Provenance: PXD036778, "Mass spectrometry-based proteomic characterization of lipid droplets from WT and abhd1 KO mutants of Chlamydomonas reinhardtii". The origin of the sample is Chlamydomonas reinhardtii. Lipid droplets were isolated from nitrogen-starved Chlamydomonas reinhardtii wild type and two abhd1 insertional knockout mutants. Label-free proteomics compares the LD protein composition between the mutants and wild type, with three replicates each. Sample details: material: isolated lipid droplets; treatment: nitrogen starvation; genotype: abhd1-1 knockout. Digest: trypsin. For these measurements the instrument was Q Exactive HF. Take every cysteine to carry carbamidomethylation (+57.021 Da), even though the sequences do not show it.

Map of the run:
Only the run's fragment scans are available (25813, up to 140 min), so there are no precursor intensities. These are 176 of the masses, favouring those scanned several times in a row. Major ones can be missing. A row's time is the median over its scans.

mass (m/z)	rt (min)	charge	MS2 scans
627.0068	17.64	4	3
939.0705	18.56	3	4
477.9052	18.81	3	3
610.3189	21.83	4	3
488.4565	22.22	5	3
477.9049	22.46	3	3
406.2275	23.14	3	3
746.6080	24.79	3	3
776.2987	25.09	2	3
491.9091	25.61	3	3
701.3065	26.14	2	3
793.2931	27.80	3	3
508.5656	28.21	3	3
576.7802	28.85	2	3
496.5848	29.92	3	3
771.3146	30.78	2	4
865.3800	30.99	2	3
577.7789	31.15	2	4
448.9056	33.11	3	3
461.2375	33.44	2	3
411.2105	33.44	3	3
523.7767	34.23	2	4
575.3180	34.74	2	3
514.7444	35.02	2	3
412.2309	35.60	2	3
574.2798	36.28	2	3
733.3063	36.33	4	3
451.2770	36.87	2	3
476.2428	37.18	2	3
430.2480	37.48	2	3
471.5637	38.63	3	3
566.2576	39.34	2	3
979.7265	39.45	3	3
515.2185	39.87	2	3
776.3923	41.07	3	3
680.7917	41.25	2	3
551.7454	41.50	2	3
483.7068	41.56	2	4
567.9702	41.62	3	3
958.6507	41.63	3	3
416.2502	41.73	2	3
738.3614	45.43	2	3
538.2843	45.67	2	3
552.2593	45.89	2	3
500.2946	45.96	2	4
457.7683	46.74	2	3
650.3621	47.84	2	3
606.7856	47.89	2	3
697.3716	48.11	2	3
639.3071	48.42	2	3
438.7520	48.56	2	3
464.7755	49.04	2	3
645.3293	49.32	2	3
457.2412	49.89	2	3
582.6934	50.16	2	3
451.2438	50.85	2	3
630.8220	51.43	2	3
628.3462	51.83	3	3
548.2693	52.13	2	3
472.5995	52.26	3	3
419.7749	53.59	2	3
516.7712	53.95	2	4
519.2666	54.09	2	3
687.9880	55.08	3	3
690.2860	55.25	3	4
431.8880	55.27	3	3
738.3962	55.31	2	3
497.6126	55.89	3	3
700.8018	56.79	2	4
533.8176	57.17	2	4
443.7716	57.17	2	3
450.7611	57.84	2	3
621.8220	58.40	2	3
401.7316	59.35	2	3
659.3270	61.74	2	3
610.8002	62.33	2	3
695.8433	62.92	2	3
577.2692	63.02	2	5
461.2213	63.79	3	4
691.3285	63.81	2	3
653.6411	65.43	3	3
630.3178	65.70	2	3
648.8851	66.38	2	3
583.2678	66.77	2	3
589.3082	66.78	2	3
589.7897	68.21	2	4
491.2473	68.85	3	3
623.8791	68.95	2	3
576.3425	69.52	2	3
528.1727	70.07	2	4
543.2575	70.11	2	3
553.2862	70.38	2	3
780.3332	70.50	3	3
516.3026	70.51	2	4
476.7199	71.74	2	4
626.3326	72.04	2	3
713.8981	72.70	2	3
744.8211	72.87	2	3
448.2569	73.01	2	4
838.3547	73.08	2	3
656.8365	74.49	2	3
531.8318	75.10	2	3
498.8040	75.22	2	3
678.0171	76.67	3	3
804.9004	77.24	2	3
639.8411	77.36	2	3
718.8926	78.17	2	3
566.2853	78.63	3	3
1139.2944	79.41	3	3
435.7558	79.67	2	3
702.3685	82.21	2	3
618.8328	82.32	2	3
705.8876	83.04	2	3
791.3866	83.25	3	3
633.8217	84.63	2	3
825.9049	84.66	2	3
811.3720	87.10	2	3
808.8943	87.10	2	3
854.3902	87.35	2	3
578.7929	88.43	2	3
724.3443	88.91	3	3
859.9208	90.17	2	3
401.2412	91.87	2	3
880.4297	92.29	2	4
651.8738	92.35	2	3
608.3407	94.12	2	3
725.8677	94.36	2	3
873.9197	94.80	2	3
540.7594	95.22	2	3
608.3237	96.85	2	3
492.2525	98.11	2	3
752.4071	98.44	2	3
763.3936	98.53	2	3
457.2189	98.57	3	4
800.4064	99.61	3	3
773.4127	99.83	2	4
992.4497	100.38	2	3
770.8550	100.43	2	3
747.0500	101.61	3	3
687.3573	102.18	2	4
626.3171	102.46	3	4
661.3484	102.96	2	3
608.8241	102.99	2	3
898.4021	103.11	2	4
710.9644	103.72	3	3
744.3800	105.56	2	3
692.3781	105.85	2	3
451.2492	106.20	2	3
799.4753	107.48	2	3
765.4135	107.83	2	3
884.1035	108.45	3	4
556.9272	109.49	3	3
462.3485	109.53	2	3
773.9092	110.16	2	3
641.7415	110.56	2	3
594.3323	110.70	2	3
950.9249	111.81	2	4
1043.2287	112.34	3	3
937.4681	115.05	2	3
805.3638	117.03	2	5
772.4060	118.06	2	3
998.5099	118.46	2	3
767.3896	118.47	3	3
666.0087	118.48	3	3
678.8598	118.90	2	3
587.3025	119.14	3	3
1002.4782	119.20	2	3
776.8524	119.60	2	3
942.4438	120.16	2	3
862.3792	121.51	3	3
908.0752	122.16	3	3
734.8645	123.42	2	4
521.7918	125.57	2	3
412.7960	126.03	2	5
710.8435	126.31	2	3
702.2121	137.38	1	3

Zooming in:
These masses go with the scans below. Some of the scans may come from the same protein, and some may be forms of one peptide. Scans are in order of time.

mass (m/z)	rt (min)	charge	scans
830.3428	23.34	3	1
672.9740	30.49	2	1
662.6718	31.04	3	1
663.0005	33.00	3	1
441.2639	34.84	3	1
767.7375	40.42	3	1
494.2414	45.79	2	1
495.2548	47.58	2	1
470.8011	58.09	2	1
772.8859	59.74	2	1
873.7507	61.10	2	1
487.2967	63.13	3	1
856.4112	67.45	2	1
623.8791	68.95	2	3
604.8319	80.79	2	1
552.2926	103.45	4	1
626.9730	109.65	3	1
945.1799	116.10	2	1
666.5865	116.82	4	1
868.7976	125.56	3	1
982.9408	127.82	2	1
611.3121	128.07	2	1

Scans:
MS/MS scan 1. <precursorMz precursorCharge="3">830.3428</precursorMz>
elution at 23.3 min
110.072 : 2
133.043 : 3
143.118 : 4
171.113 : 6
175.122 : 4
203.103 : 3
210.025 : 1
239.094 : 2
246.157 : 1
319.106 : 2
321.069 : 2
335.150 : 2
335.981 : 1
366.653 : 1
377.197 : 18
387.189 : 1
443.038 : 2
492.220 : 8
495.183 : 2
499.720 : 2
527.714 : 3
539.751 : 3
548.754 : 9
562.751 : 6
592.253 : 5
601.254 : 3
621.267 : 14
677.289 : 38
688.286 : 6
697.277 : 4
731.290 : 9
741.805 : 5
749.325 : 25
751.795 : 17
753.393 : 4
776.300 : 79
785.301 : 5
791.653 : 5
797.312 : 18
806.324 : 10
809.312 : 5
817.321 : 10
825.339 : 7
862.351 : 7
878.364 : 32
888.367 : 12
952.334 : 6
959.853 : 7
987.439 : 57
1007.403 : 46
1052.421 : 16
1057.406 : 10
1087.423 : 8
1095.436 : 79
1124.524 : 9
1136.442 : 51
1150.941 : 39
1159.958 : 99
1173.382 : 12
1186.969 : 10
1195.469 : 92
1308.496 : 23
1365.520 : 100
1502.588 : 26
Assignments: y1 = 175.12; y2 = 246.16; y3 = 377.20; y4 = 492.22; y5 = 621.27; y6 = 749.33; y7 = 878.36; y8 = 1007.40; y9 = 1136.44; y11 = 1308.50; y12 = 1365.52; y13 = 1502.59; y13²⁺ = 751.80; y14²⁺ = 809.31; y19²⁺ = 1095.44; y20²⁺ = 1159.96; y21²⁺ = 1195.47; b2 = 171.11; b4 = 387.19; b9 = 987.44; b10²⁺ = 562.75; b13²⁺ = 677.29; b14²⁺ = 741.81; b15²⁺ = 806.32; y6-NH3²⁺ = 366.65; y20-H2O²⁺ = 1150.94; y21-NH3²⁺ = 1186.97; b15-H2O²⁺ = 797.31; b16-NH3²⁺ = 862.35; a2 = 143.12; immonium H = 110.07
Top candidate: VAESAEREDHGGDEEEQEDMAR [firm, 99%]

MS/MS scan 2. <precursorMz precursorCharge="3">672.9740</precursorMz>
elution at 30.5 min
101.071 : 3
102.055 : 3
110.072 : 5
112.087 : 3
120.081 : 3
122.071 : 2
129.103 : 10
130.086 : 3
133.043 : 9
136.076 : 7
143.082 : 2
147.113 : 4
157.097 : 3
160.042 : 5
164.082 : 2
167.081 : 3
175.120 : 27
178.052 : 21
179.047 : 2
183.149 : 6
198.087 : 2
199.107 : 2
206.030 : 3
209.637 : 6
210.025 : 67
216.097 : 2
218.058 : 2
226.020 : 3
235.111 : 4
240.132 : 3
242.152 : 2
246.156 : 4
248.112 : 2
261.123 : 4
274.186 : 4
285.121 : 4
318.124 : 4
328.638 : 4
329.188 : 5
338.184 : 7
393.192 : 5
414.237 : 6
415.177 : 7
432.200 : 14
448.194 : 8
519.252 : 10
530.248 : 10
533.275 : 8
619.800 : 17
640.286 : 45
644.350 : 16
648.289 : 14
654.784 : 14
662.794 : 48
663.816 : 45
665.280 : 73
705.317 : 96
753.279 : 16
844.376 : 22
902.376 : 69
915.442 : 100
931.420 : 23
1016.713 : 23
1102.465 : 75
Assignments: y1 = 175.12; y2 = 246.16; y5 = 519.25; y6 = 648.29; y7 = 705.32; y9 = 915.44; b2 = 157.10; b4 = 415.18; b8 = 902.38; b10 = 1102.47; a2 = 129.10; immonium E = 102.06; immonium R-NH3 = 112.09
Top candidate: GVEERSEDAEPIGEGSEAR [firm, 99%]

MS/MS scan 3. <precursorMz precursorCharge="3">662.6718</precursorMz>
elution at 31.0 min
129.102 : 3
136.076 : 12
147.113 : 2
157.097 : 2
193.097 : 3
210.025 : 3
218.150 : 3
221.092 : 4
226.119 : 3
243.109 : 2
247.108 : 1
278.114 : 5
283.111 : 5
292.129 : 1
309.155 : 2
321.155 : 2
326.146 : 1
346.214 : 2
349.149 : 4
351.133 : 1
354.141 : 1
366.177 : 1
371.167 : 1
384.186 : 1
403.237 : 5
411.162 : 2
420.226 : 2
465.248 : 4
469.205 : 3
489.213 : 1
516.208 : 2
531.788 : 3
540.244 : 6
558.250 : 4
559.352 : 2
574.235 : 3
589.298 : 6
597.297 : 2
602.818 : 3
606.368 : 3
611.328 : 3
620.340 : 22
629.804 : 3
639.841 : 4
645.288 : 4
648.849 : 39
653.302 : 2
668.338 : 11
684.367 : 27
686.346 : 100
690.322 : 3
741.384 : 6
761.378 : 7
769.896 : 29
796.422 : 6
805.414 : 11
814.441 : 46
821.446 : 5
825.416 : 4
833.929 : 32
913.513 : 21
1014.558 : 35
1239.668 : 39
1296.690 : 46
Assignments: y1 = 147.11; y2 = 218.15; y7 = 589.30; y8 = 686.35; y9 = 814.44; y10 = 913.51; y11 = 1014.56; y13 = 1239.67; y13²⁺ = 620.34; y14 = 1296.69; y14²⁺ = 648.85; y15²⁺ = 684.37; y16²⁺ = 741.38; y17²⁺ = 769.90; y18²⁺ = 805.41; y19²⁺ = 833.93; b2 = 157.10; b8 = 690.32; y8-H2O = 668.34; y13-H2O²⁺ = 611.33; y14-H2O²⁺ = 639.84; y19-NH3²⁺ = 825.42; a2 = 129.10; int GY-CO = 193.10; int GY = 221.09; int PQ = 226.12; int AGN = 243.11; int GYG = 278.11; int YGA = 292.13; int GYGA = 349.15; int GPQT = 384.19; int PGEGGA = 469.21; immonium Y = 136.08
Top candidate: VGYGAGNAGPQTVKPGEGGAAK [firm, 99%]

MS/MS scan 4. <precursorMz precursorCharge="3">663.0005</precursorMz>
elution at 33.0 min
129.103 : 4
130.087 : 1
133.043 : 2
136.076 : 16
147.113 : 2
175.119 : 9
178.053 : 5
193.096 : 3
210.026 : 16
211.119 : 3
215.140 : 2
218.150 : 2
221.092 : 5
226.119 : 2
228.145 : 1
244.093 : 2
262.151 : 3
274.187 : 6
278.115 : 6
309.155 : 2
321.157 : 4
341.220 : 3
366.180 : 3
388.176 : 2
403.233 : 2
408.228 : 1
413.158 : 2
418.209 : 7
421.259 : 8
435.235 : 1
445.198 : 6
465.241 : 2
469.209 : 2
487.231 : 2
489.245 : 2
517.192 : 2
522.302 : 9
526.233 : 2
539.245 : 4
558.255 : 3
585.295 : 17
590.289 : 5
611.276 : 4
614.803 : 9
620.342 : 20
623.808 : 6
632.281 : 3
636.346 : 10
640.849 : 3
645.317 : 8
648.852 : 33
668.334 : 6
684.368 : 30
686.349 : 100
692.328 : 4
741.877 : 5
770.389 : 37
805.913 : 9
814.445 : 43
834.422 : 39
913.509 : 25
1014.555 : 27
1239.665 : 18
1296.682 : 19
Compared with scan 3, the neutral mass is about 0.99 Da heavier. The peaks in common include scan 3's y9, y10, y11, y13, y13²⁺, y14, y14²⁺ and y15²⁺. Shifted by that mass, divided by the ion's charge: that scan's y16²⁺ to 741.88, y17²⁺ to 770.39, y18²⁺ to 805.91, y19²⁺ to 834.42.
Assignments: y1 = 147.11; y2 = 218.15; y5 = 403.23; y8 = 686.35; y9 = 814.45; y10 = 913.51; y11 = 1014.56; y13 = 1239.67; y13²⁺ = 620.34; y14 = 1296.68; y14²⁺ = 648.85; y15²⁺ = 684.37; y16²⁺ = 741.88; y17²⁺ = 770.39; y18²⁺ = 805.91; y19²⁺ = 834.42; y1-NH3 = 130.09; y8-H2O = 668.33; b6-H2O = 487.23; a2 = 129.10; int GY-CO = 193.10; int GY = 221.09; int PQ = 226.12; int AGN(+0.98) = 244.09; int GYG = 278.12; immonium Y = 136.08
Top candidate: VGYGAGN(+0.98)AGPQTVKPGEGGAAK [firm, 99%]

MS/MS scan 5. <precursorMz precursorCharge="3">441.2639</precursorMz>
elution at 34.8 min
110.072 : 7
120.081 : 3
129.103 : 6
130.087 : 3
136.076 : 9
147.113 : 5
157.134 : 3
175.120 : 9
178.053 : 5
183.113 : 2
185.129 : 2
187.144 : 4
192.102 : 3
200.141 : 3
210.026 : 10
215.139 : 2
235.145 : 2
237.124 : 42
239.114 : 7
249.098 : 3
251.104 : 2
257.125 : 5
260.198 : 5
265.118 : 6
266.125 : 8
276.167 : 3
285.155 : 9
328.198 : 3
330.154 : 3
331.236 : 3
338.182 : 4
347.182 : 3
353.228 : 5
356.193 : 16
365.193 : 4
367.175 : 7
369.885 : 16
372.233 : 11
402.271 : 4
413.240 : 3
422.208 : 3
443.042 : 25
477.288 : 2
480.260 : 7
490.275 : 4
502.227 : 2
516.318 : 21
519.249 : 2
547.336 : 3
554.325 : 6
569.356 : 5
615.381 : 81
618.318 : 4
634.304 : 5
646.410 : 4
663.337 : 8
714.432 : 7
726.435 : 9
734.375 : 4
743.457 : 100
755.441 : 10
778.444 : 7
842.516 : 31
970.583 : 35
Assignments: y1 = 147.11; y4 = 547.34; y5 = 646.41; y6 = 743.46; y6²⁺ = 372.23; y7 = 842.52; y8 = 970.58; y9²⁺ = 554.33; y9³⁺ = 369.89; b2 = 215.14; b4 = 480.26; y1-H2O = 129.10; y1-NH3 = 130.09; y6-NH3 = 726.44; y8-NH3²⁺ = 477.29; a2 = 187.14; int PVR = 353.23; int HQV = 365.19; int THQ = 367.18; immonium H = 110.07; immonium F = 120.08
Top candidate: LTHQVPVRPFK [firm, 99%]

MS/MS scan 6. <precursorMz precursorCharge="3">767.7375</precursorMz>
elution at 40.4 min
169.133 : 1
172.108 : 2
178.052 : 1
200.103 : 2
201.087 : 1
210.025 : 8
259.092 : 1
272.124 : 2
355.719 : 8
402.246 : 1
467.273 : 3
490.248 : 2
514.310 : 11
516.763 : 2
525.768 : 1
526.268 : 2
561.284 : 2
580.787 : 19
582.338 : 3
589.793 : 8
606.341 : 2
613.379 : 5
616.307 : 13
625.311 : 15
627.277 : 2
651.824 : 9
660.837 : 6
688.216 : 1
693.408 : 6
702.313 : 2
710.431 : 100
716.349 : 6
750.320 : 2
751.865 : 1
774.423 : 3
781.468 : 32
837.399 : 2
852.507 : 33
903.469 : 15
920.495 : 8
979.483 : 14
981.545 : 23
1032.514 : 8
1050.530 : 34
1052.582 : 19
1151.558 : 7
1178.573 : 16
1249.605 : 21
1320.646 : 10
Assignments: y5 = 514.31; y6 = 613.38; y7 = 710.43; y7²⁺ = 355.72; y8 = 781.47; y9 = 852.51; y10 = 981.55; y11 = 1052.58; b2 = 200.10; b9 = 920.50; b11 = 1178.57; b11²⁺ = 589.79; b12 = 1249.61; b12²⁺ = 625.31; b13 = 1320.65; b13²⁺ = 660.84; y7-NH3 = 693.41; b6-NH3 = 606.34; b8-NH3 = 774.42; b9-NH3 = 903.47; b10-NH3 = 1032.51; b10-NH3²⁺ = 516.76; b11-H2O²⁺ = 580.79; b12-H2O²⁺ = 616.31; b13-H2O²⁺ = 651.82; b14-H2O²⁺ = 716.35; b15-H2O²⁺ = 751.87; a2 = 172.11; int AE = 201.09; int EE = 259.09; int EAA = 272.12; int PVGGR = 467.27
Top candidate: QAPVRAPAEEEAAEAAPVGGRPK [good, 90%]

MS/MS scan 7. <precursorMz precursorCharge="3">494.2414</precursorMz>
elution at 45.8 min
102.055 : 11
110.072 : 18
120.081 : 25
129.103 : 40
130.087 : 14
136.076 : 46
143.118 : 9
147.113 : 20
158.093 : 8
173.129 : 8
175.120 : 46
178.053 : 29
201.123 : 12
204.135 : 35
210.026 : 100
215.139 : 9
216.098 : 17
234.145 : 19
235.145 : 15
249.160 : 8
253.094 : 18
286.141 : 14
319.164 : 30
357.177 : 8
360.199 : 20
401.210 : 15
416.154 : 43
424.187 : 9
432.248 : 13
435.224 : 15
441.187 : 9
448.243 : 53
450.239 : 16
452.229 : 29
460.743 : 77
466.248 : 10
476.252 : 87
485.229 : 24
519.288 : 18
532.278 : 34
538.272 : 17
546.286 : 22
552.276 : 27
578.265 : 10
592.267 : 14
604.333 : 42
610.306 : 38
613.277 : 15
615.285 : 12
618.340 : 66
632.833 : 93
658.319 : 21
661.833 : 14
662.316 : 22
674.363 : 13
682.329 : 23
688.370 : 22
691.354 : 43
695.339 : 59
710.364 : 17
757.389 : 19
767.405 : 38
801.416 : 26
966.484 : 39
Assignments: y1 = 147.11; y2 = 204.14; y3 = 319.16; y4 = 432.25; y6 = 604.33; y7 = 691.35; y9 = 966.48; y10²⁺ = 552.28; y1-H2O = 129.10; y1-NH3 = 130.09; y8-H2O = 801.42; y8-H2O²⁺ = 401.21; y12-H2O²⁺ = 682.33; a2 = 235.15; int LDG = 286.14; immonium H = 110.07; immonium F = 120.08; immonium Y = 136.08
Top candidate: VYDHFQSATLDGK [firm, 99%]

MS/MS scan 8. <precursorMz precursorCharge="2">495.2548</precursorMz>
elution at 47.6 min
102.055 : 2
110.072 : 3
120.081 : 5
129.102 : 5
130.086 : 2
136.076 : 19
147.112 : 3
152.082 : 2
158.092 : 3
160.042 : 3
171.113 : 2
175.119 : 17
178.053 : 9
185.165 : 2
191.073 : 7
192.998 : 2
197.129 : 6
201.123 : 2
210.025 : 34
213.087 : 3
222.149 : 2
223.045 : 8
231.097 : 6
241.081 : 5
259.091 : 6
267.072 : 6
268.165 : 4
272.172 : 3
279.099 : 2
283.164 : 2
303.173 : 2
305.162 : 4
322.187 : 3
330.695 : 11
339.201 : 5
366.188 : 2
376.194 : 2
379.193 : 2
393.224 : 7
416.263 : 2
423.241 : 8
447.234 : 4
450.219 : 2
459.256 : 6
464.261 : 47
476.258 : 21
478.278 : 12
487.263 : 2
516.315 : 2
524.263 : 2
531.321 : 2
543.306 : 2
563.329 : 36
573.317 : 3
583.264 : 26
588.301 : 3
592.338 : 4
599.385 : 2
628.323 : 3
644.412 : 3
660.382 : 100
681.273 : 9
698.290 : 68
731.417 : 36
Assignments: y1 = 175.12; y2 = 322.19; y3 = 393.22; y4 = 464.26; y5 = 563.33; y6 = 660.38; y6²⁺ = 330.70; y7 = 731.42; b2 = 259.09; y1-NH3 = 158.09; y2-NH3 = 305.16; y3-NH3 = 376.19; y4-NH3 = 447.23; b2-H2O = 241.08; a1 = 102.06; a2 = 231.10; int VA = 171.11; int PV = 197.13; int APV = 268.17; int APVA = 339.20; immonium F = 120.08
Top candidate: EEAPVAAFR [firm, 99%]

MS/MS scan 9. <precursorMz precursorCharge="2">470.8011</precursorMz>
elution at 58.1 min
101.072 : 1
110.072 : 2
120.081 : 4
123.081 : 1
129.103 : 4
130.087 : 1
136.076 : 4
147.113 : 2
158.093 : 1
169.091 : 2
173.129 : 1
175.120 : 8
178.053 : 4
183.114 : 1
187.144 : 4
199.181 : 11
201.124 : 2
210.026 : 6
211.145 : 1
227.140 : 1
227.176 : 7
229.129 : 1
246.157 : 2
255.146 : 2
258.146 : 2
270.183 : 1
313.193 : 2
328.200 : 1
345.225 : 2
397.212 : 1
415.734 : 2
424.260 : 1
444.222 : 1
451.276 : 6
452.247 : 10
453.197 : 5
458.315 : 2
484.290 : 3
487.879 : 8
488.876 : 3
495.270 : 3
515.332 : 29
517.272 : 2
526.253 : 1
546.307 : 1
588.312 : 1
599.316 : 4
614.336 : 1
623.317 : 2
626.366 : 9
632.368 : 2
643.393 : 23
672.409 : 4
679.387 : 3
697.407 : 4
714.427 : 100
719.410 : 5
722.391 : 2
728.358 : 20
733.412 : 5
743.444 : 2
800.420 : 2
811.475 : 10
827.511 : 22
Assignments: y1 = 175.12; y2 = 246.16; y3 = 345.23; y4 = 458.32; y5 = 515.33; y6 = 643.39; y7 = 714.43; y8 = 827.51; b2 = 227.18; y1-NH3 = 158.09; y2-NH3 = 229.13; y3-NH3 = 328.20; y6-NH3 = 626.37; y7-NH3 = 697.41; a2 = 199.18; int GLV = 270.18; immonium Q = 101.07
Top candidate: LLAQGLVAR [firm, 99%]

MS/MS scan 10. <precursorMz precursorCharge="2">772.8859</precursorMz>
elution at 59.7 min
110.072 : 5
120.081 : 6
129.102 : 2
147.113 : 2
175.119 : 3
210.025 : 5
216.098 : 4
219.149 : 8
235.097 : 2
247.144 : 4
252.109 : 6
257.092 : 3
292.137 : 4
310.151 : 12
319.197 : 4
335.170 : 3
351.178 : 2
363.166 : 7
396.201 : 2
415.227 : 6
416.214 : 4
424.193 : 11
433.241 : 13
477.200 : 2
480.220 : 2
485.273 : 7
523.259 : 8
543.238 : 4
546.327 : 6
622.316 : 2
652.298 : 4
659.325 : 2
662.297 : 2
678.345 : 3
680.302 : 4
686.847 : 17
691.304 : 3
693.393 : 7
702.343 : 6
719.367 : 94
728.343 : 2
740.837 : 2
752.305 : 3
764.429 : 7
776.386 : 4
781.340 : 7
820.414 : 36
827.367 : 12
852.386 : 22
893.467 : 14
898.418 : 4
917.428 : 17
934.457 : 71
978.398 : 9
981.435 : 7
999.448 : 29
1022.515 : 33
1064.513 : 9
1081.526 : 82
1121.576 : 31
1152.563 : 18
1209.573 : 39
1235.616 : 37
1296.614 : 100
Assignments: y1 = 147.11; y3 = 319.20; y4 = 433.24; y5 = 546.33; y6 = 693.39; y7 = 764.43; y8 = 893.47; y9 = 1022.52; y10 = 1121.58; y11 = 1235.62; y12²⁺ = 686.85; b3 = 310.15; b4 = 424.19; b5 = 523.26; b6 = 652.30; b7 = 781.34; b8 = 852.39; b9 = 999.45; y1-H2O = 129.10; y4-H2O = 415.23; y4-NH3 = 416.21; y12-NH3²⁺ = 678.35; b3-H2O = 292.14; b9-H2O = 981.44; b11-NH3 = 1209.57; a4 = 396.20; int HNV = 351.18; int EEAF = 477.20; int HNVE = 480.22; immonium H = 110.07; immonium F = 120.08
Top candidate: TAHNVEEAFINTAK [firm, 99%]
Probable second peptide in the scan: VFSGAFNTPSSTTAR, charge 2, m/z 771.88; its peaks: y1 = 175.12; b2 = 247.14; y6 = 622.32; y7 = 719.37; y8 = 820.41; y9 = 934.46; y10 = 1081.53; y11 = 1152.56; y13 = 1296.61

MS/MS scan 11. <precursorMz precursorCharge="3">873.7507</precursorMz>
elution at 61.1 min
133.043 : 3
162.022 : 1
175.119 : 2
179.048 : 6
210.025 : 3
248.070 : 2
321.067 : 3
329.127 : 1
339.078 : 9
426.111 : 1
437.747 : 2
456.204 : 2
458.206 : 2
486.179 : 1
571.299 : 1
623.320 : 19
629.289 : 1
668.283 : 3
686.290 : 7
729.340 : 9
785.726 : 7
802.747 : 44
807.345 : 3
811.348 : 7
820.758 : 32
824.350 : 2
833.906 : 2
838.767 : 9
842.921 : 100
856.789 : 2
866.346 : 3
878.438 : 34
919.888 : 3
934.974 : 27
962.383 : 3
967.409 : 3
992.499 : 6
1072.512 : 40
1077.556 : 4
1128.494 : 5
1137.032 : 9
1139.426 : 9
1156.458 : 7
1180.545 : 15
Assignments: y1 = 175.12; y9²⁺ = 437.75; y13²⁺ = 623.32; y17²⁺ = 842.92; y18²⁺ = 878.44; y19²⁺ = 934.97; y20²⁺ = 992.50; y21²⁺ = 1072.51; y22²⁺ = 1137.03; y23²⁺ = 1180.55; y17-H2O²⁺ = 833.91; b5-H2O = 456.20; immonium C(cam) = 133.04
Top candidate: VGTSECDLAPQVDNAADSGSAAAVRR with an M+2 precursor [good, 90%]

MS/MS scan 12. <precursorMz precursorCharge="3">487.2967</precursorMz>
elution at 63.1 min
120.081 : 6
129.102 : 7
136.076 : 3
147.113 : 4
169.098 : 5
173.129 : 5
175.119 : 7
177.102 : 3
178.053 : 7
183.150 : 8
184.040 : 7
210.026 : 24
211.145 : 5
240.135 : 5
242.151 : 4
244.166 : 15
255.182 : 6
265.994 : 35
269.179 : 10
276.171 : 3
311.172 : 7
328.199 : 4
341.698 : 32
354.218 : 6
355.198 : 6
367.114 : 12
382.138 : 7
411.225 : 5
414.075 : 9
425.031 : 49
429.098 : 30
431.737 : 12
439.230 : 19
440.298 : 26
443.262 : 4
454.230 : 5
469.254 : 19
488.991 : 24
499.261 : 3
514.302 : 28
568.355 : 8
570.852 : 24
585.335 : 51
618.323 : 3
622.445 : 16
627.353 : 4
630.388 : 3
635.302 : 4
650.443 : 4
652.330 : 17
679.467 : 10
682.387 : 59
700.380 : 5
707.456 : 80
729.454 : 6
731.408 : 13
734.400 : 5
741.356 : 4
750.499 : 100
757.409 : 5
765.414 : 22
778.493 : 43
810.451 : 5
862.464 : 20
Assignments: y1 = 147.11; y2 = 244.17; y4 = 443.26; y5 = 514.30; y6 = 585.34; y7 = 682.39; y7²⁺ = 341.70; y9 = 810.45; b4 = 440.30; b5²⁺ = 269.18; b7 = 707.46; b8 = 778.49; y1-H2O = 129.10; y3-NH3 = 355.20; a7 = 679.47; a8 = 750.50; int APA = 240.14; int IGA = 242.15; int APAA = 311.17; int PAAAQ = 439.23
Top candidate: GRLLPIGAPAAAQPK [firm, 99%]

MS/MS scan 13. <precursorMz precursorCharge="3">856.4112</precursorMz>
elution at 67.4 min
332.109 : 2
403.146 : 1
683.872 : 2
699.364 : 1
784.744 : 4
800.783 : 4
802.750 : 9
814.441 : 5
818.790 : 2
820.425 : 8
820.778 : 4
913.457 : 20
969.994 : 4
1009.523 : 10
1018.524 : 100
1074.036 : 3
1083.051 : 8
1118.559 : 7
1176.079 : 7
Assignments: y8 = 814.44; y13²⁺ = 683.87; y16²⁺ = 820.43; y18²⁺ = 913.46; y19²⁺ = 969.99; y20²⁺ = 1018.52; y21²⁺ = 1083.05; y22²⁺ = 1118.56; y23²⁺ = 1176.08; b3 = 332.11; b4 = 403.15; y20-H2O²⁺ = 1009.52; y21-H2O²⁺ = 1074.04
Top candidate: SEDAEPIGEGSEAREPVPVAESVGR [good, 90%]

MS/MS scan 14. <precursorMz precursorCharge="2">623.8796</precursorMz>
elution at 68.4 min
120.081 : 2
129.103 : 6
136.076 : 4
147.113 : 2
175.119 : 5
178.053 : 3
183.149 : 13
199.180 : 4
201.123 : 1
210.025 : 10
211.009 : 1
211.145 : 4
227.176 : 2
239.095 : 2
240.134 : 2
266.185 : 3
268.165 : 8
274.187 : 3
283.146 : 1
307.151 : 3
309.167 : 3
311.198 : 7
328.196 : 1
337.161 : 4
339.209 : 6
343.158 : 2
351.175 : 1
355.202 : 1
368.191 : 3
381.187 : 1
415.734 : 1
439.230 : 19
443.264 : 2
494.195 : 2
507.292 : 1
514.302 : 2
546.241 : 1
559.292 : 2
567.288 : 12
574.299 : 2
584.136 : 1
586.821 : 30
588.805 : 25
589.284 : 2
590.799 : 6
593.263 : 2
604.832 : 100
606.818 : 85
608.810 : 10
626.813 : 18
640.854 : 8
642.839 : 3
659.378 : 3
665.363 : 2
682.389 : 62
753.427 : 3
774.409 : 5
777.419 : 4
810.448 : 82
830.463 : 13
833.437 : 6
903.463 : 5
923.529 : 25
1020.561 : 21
Relative to scan 12, the neutral mass is about 213.12 Da lighter. Shared peaks include scan 12's y1, y4, y5, y7 and y9. Shifted by that mass: scan 12's b4 to 227.18 (b2 here).
Assignments: y1 = 147.11; y4 = 443.26; y5 = 514.30; y7 = 682.39; y8 = 753.43; y9 = 810.45; y10 = 923.53; b2 = 227.18; y1-H2O = 129.10; y3-NH3 = 355.20; y7-NH3 = 665.36; a2 = 199.18; int APA = 240.13; int PIG = 268.17; int AAQP = 368.19; int PAAAQ = 439.23; int PIGAPA = 507.29
Top candidate: LLPIGAPAAAQPK [firm, 99%]

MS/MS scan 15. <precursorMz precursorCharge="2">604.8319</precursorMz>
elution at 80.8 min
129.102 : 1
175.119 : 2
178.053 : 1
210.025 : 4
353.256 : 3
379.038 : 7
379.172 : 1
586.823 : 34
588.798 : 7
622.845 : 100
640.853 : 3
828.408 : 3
Assignments: nothing assigned
Top candidate: no peptide assigned

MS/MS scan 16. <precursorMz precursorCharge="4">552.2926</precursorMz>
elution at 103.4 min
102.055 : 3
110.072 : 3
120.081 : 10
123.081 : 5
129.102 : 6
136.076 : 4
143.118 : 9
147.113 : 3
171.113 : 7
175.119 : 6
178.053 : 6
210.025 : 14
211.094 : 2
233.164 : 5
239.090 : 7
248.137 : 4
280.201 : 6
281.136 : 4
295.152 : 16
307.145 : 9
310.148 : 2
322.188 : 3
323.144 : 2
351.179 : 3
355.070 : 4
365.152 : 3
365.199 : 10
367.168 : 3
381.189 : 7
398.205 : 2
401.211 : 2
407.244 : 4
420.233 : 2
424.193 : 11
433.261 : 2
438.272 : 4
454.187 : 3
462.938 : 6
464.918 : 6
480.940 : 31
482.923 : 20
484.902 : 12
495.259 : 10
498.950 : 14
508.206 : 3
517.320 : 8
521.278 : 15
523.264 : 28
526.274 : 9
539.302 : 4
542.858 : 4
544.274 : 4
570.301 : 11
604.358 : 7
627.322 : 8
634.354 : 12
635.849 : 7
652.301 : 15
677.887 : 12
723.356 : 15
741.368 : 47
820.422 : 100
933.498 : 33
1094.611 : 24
Against scan 10, the neutral mass is about 661.38 Da heavier. The peaks in common include that scan's b3, b4, b5, b6 and y1. Moved by the same mass: scan 10's y4 to 1094.61 (y9 here).
Assignments: y1 = 147.11; y3 = 438.27; y9 = 1094.61; y10²⁺ = 604.36; y11²⁺ = 677.89; b3 = 310.15; b4 = 424.19; b5 = 523.26; b6 = 652.30; y1-H2O = 129.10; y9-NH3²⁺ = 539.30; immonium E = 102.06; immonium H = 110.07; immonium F = 120.08; immonium Y = 136.08
Top candidate: TAHNVEEAFINTAKEIYKK [firm, 99%]

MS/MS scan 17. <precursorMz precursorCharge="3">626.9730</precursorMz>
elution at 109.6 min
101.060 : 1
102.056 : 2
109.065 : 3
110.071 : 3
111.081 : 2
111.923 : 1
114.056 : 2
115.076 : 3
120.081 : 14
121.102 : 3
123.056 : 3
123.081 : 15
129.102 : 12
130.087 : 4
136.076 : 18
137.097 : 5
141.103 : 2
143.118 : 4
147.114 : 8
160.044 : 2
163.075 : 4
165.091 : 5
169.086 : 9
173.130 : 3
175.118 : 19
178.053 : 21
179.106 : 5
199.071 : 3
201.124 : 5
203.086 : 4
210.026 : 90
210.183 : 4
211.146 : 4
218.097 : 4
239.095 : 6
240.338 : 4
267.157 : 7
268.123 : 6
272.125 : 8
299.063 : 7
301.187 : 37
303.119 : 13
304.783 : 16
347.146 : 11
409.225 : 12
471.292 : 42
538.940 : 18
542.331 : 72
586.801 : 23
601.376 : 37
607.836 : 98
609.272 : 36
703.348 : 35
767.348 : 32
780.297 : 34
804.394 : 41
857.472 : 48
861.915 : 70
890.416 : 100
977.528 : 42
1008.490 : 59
Assignments: y1 = 147.11; y3 = 301.19; y5 = 471.29; y6 = 542.33; y9 = 857.47; y10 = 1008.49; y16²⁺ = 804.39; y17²⁺ = 861.92; y18²⁺ = 890.42; b3 = 272.13; y1-NH3 = 130.09; a2 = 129.10; immonium E = 102.06
Top candidate: VGDATENALESEVAGLGPK, carrying a sodium ion in place of a proton (+21.982 Da) at an undetermined site [good, 90%]

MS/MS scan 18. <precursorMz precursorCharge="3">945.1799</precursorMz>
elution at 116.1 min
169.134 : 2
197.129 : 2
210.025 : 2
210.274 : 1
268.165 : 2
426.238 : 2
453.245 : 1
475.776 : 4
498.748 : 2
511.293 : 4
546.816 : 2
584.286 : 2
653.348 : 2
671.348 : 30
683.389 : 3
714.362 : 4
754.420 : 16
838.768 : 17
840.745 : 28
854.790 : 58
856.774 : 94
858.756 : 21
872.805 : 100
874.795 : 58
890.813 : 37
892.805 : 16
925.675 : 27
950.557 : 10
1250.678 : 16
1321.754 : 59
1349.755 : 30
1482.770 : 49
Assignments: y6 = 671.35; y15 = 1482.77; b7 = 683.39; b8 = 754.42; b9²⁺ = 426.24; b10 = 950.56; b10²⁺ = 475.78; b11²⁺ = 511.29; b12²⁺ = 546.82; b14 = 1250.68; b15 = 1349.76; a15 = 1321.75; int APV = 268.17
Top candidate: ARGAVVEAPVAATGVPVYGGPAAVPHGYVV with an M+2 precursor [good, 90%]

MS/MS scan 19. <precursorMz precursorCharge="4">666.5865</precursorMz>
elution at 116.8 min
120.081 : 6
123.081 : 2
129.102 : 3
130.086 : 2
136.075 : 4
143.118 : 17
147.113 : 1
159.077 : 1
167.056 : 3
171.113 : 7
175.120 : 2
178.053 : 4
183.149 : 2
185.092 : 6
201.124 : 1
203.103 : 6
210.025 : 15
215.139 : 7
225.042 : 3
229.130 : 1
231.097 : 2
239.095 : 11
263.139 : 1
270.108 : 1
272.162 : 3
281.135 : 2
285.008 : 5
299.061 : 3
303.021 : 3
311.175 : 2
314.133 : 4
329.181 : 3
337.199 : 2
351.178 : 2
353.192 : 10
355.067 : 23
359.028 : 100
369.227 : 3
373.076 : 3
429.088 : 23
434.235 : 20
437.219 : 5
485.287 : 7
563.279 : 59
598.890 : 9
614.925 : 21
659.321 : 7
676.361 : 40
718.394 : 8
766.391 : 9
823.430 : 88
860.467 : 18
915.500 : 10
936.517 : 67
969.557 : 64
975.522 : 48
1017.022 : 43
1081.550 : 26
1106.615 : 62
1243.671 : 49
Assignments: y1 = 175.12; y4 = 434.24; y5 = 563.28; y6 = 676.36; y7 = 823.43; y8 = 936.52; y10 = 1106.62; y11 = 1243.67; y18²⁺ = 1017.02; y19²⁺ = 1081.55; b2 = 171.11; b3 = 272.16; y2-NH3 = 229.13; a2 = 143.12; int SA = 159.08; int TT-H2O = 185.09; int VT = 201.12; int TT = 203.10; int TE = 231.10; int AKE = 329.18; immonium F = 120.08
Top candidate: AVTTEEGEQFAKEHGLIFLETSAR [firm, 99%]

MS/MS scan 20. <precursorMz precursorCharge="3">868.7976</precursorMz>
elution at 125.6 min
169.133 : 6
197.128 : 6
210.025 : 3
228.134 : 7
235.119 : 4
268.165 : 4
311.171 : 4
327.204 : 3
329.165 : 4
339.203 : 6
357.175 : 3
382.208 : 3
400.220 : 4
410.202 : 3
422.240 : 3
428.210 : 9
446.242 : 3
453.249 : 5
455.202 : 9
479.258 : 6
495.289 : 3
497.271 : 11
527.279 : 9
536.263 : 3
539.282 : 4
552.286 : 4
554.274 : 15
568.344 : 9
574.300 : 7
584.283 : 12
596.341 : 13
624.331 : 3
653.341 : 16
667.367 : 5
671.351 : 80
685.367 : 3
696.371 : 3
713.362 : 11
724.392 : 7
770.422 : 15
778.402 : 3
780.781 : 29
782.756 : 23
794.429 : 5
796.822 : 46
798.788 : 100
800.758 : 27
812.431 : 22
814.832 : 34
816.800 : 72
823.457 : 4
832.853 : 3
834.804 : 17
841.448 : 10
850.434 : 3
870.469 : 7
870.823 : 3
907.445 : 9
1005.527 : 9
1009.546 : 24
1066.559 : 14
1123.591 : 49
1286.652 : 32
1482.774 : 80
Assignments: y5 = 574.30; y6 = 671.35; y7 = 770.42; y8 = 841.45; y10 = 1009.55; y11 = 1066.56; y12 = 1123.59; y13 = 1286.65; y15 = 1482.77; y18²⁺ = 870.47; b3 = 228.13; b4 = 327.20; b6 = 527.28; b7 = 624.33; b9 = 794.43; b12-H2O = 1005.53; a7 = 596.34; int APV = 268.17; int APVA = 339.20; int PHGY = 455.20; int PVAATG = 497.27; int PHGYV = 554.27
Top candidate: GAVVEAPVAATGVPVYGGPAAVPHGYVV [firm, 99%]

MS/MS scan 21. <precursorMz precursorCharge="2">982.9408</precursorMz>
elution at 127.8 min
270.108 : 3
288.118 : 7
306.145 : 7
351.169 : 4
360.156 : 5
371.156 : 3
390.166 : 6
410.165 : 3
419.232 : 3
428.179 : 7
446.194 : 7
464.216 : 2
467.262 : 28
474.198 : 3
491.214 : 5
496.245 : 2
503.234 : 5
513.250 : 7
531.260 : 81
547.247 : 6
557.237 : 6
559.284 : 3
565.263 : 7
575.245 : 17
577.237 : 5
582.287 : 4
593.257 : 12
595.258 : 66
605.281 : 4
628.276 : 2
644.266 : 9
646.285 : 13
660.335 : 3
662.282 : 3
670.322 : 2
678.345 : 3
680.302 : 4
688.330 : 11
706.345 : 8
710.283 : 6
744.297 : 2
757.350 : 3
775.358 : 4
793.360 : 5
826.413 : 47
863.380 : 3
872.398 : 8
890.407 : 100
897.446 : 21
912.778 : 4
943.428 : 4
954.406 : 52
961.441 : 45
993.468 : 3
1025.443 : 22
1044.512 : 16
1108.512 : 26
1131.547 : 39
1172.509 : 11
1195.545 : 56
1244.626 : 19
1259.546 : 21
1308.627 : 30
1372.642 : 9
Assignments: y3 = 351.17; y5 = 595.26; y6 = 710.28; y8 = 954.41; y9 = 1025.44; y10 = 1172.51; y11 = 1259.55; y12 = 1372.64; b3 = 288.12; b5 = 446.19; b6 = 593.26; b7 = 706.35; y5-CH4SO = 531.26; y6-CH4SO = 646.29; y7-CH4SO = 793.36; y8-CH4SO = 890.41; y9-CH4SO = 961.44; y10-CH4SO = 1108.51; y11-CH4SO = 1195.55; y12-CH4SO = 1308.63; b3-H2O = 270.11; b4-H2O = 371.16; b5-H2O = 428.18; b6-H2O = 575.25; b7-H2O = 688.33; b8-H2O = 775.36; b10-H2O = 993.47; a6 = 565.26; a7 = 678.35; int TGF = 306.15; int PFD = 360.16; int TGFL = 419.23
Top candidate: TGETGFLSFAPFDPM(+15.99)GM(+15.99)K [firm, 99%]

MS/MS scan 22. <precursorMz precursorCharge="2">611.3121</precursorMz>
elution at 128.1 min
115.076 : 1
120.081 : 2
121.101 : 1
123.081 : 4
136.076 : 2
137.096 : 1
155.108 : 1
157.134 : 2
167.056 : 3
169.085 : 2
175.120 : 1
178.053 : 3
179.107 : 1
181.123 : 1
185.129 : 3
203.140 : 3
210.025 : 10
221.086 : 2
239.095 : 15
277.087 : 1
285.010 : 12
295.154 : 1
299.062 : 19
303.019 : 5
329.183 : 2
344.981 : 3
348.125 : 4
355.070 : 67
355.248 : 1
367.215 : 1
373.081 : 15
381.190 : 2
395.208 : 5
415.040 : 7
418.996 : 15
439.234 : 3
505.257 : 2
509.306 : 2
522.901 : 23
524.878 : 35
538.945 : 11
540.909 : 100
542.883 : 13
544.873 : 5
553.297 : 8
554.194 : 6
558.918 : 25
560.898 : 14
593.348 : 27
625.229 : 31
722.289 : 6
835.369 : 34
Assignments: y2 = 203.14; b4 = 554.19; b5 = 625.23; b6 = 722.29; b7 = 835.37; y2-H2O = 185.13; immonium Y = 136.08
Top candidate: NYM(+15.99)EAPLLALA [good, 90%]

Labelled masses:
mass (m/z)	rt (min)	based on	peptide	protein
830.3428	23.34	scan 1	VAESAEREDHGGDEEEQEDMAR	SAM domain-containing protein (A0A2K3D937)
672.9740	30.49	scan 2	GVEERSEDAEPIGEGSEAR	Seipin (A0A2K3CQH2)
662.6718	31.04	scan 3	VGYGAGNAGPQTVKPGEGGAAK	a variant or close relative of YPTC4
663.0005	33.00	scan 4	VGYGAGN(+0.98)AGPQTVKPGEGGAAK	a variant or close relative of YPTC4
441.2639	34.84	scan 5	LTHQVPVRPFK	Dolichyl-diphosphooligosaccharide--protein glycosyltransferase 48 kDa subunit (A0A2K3CXI7)
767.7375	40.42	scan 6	QAPVRAPAEEEAAEAAPVGGRPK	Seipin (A0A2K3CQH2)
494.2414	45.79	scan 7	VYDHFQSATLDGK	Dolichyl-diphosphooligosaccharide--protein glycosyltransferase 48 kDa subunit (A0A2K3CXI7)
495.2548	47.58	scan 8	EEAPVAAFR	Seipin (A0A2K3CQH2)
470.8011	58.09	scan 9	LLAQGLVAR	AAA+ ATPase domain-containing protein (A0A2K3E613)
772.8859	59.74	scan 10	TAHNVEEAFINTAK	YPTC4
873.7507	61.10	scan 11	VGTSECDLAPQVDNAADSGSAAAVRR with an M+2 precursor	Seipin (A0A2K3CQH2)
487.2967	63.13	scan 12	GRLLPIGAPAAAQPK	Seipin (A0A2K3CQH2)
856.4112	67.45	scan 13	SEDAEPIGEGSEAREPVPVAESVGR	Seipin (A0A2K3CQH2)
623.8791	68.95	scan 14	LLPIGAPAAAQPK	Seipin (A0A2K3CQH2)
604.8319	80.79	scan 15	no label	-
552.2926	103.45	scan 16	TAHNVEEAFINTAKEIYKK	YPTC4
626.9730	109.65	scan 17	VGDATENALESEVAGLGPK with a sodium ion in place of a proton (+21.982 Da) (unlocalised)	SAM domain-containing protein (A0A2K3D937)
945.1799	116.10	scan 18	ARGAVVEAPVAATGVPVYGGPAAVPHGYVV with an M+2 precursor	SAM domain-containing protein (A0A2K3D937)
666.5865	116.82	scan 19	AVTTEEGEQFAKEHGLIFLETSAR	YPTC4
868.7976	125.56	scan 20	GAVVEAPVAATGVPVYGGPAAVPHGYVV	SAM domain-containing protein (A0A2K3D937)
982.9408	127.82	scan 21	TGETGFLSFAPFDPM(+15.99)GM(+15.99)K	Chlorophyll a-b binding protein, chloroplastic (A8IKC8)
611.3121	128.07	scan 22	NYM(+15.99)EAPLLALA	Acetyltransferase component of pyruvate dehydrogenase complex (A0A2K3DCF4)

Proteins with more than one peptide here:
- Scans 1, 17, 18 and 20: 4 peptides of SAM domain-containing protein (CHLRE_10g419950v5, A0A2K3D937). These scans cover residues 122-143, 335-353 and 547-576 of its 576 residues.
- Scans 2, 6, 8, 11, 12, 13 and 14: 7 peptides of Seipin (CHLRE_17g723850v5, A0A2K3CQH2). These scans cover residues 188-196, 296-310, 443-465, 477-506 and 567-592 of its 600 residues.
- Scans 3, 4, 10, 16 and 19: 4 peptides of GTP-binding protein YPTC4 (YPTC4, Q39570) or of its close relatives.
- Scans 5 and 7: 2 peptides of Dolichyl-diphosphooligosaccharide--protein glycosyltransferase 48 kDa subunit (CHLRE_14g614100v5, A0A2K3CXI7). These scans cover residues 133-145 and 378-388 of its 424 residues.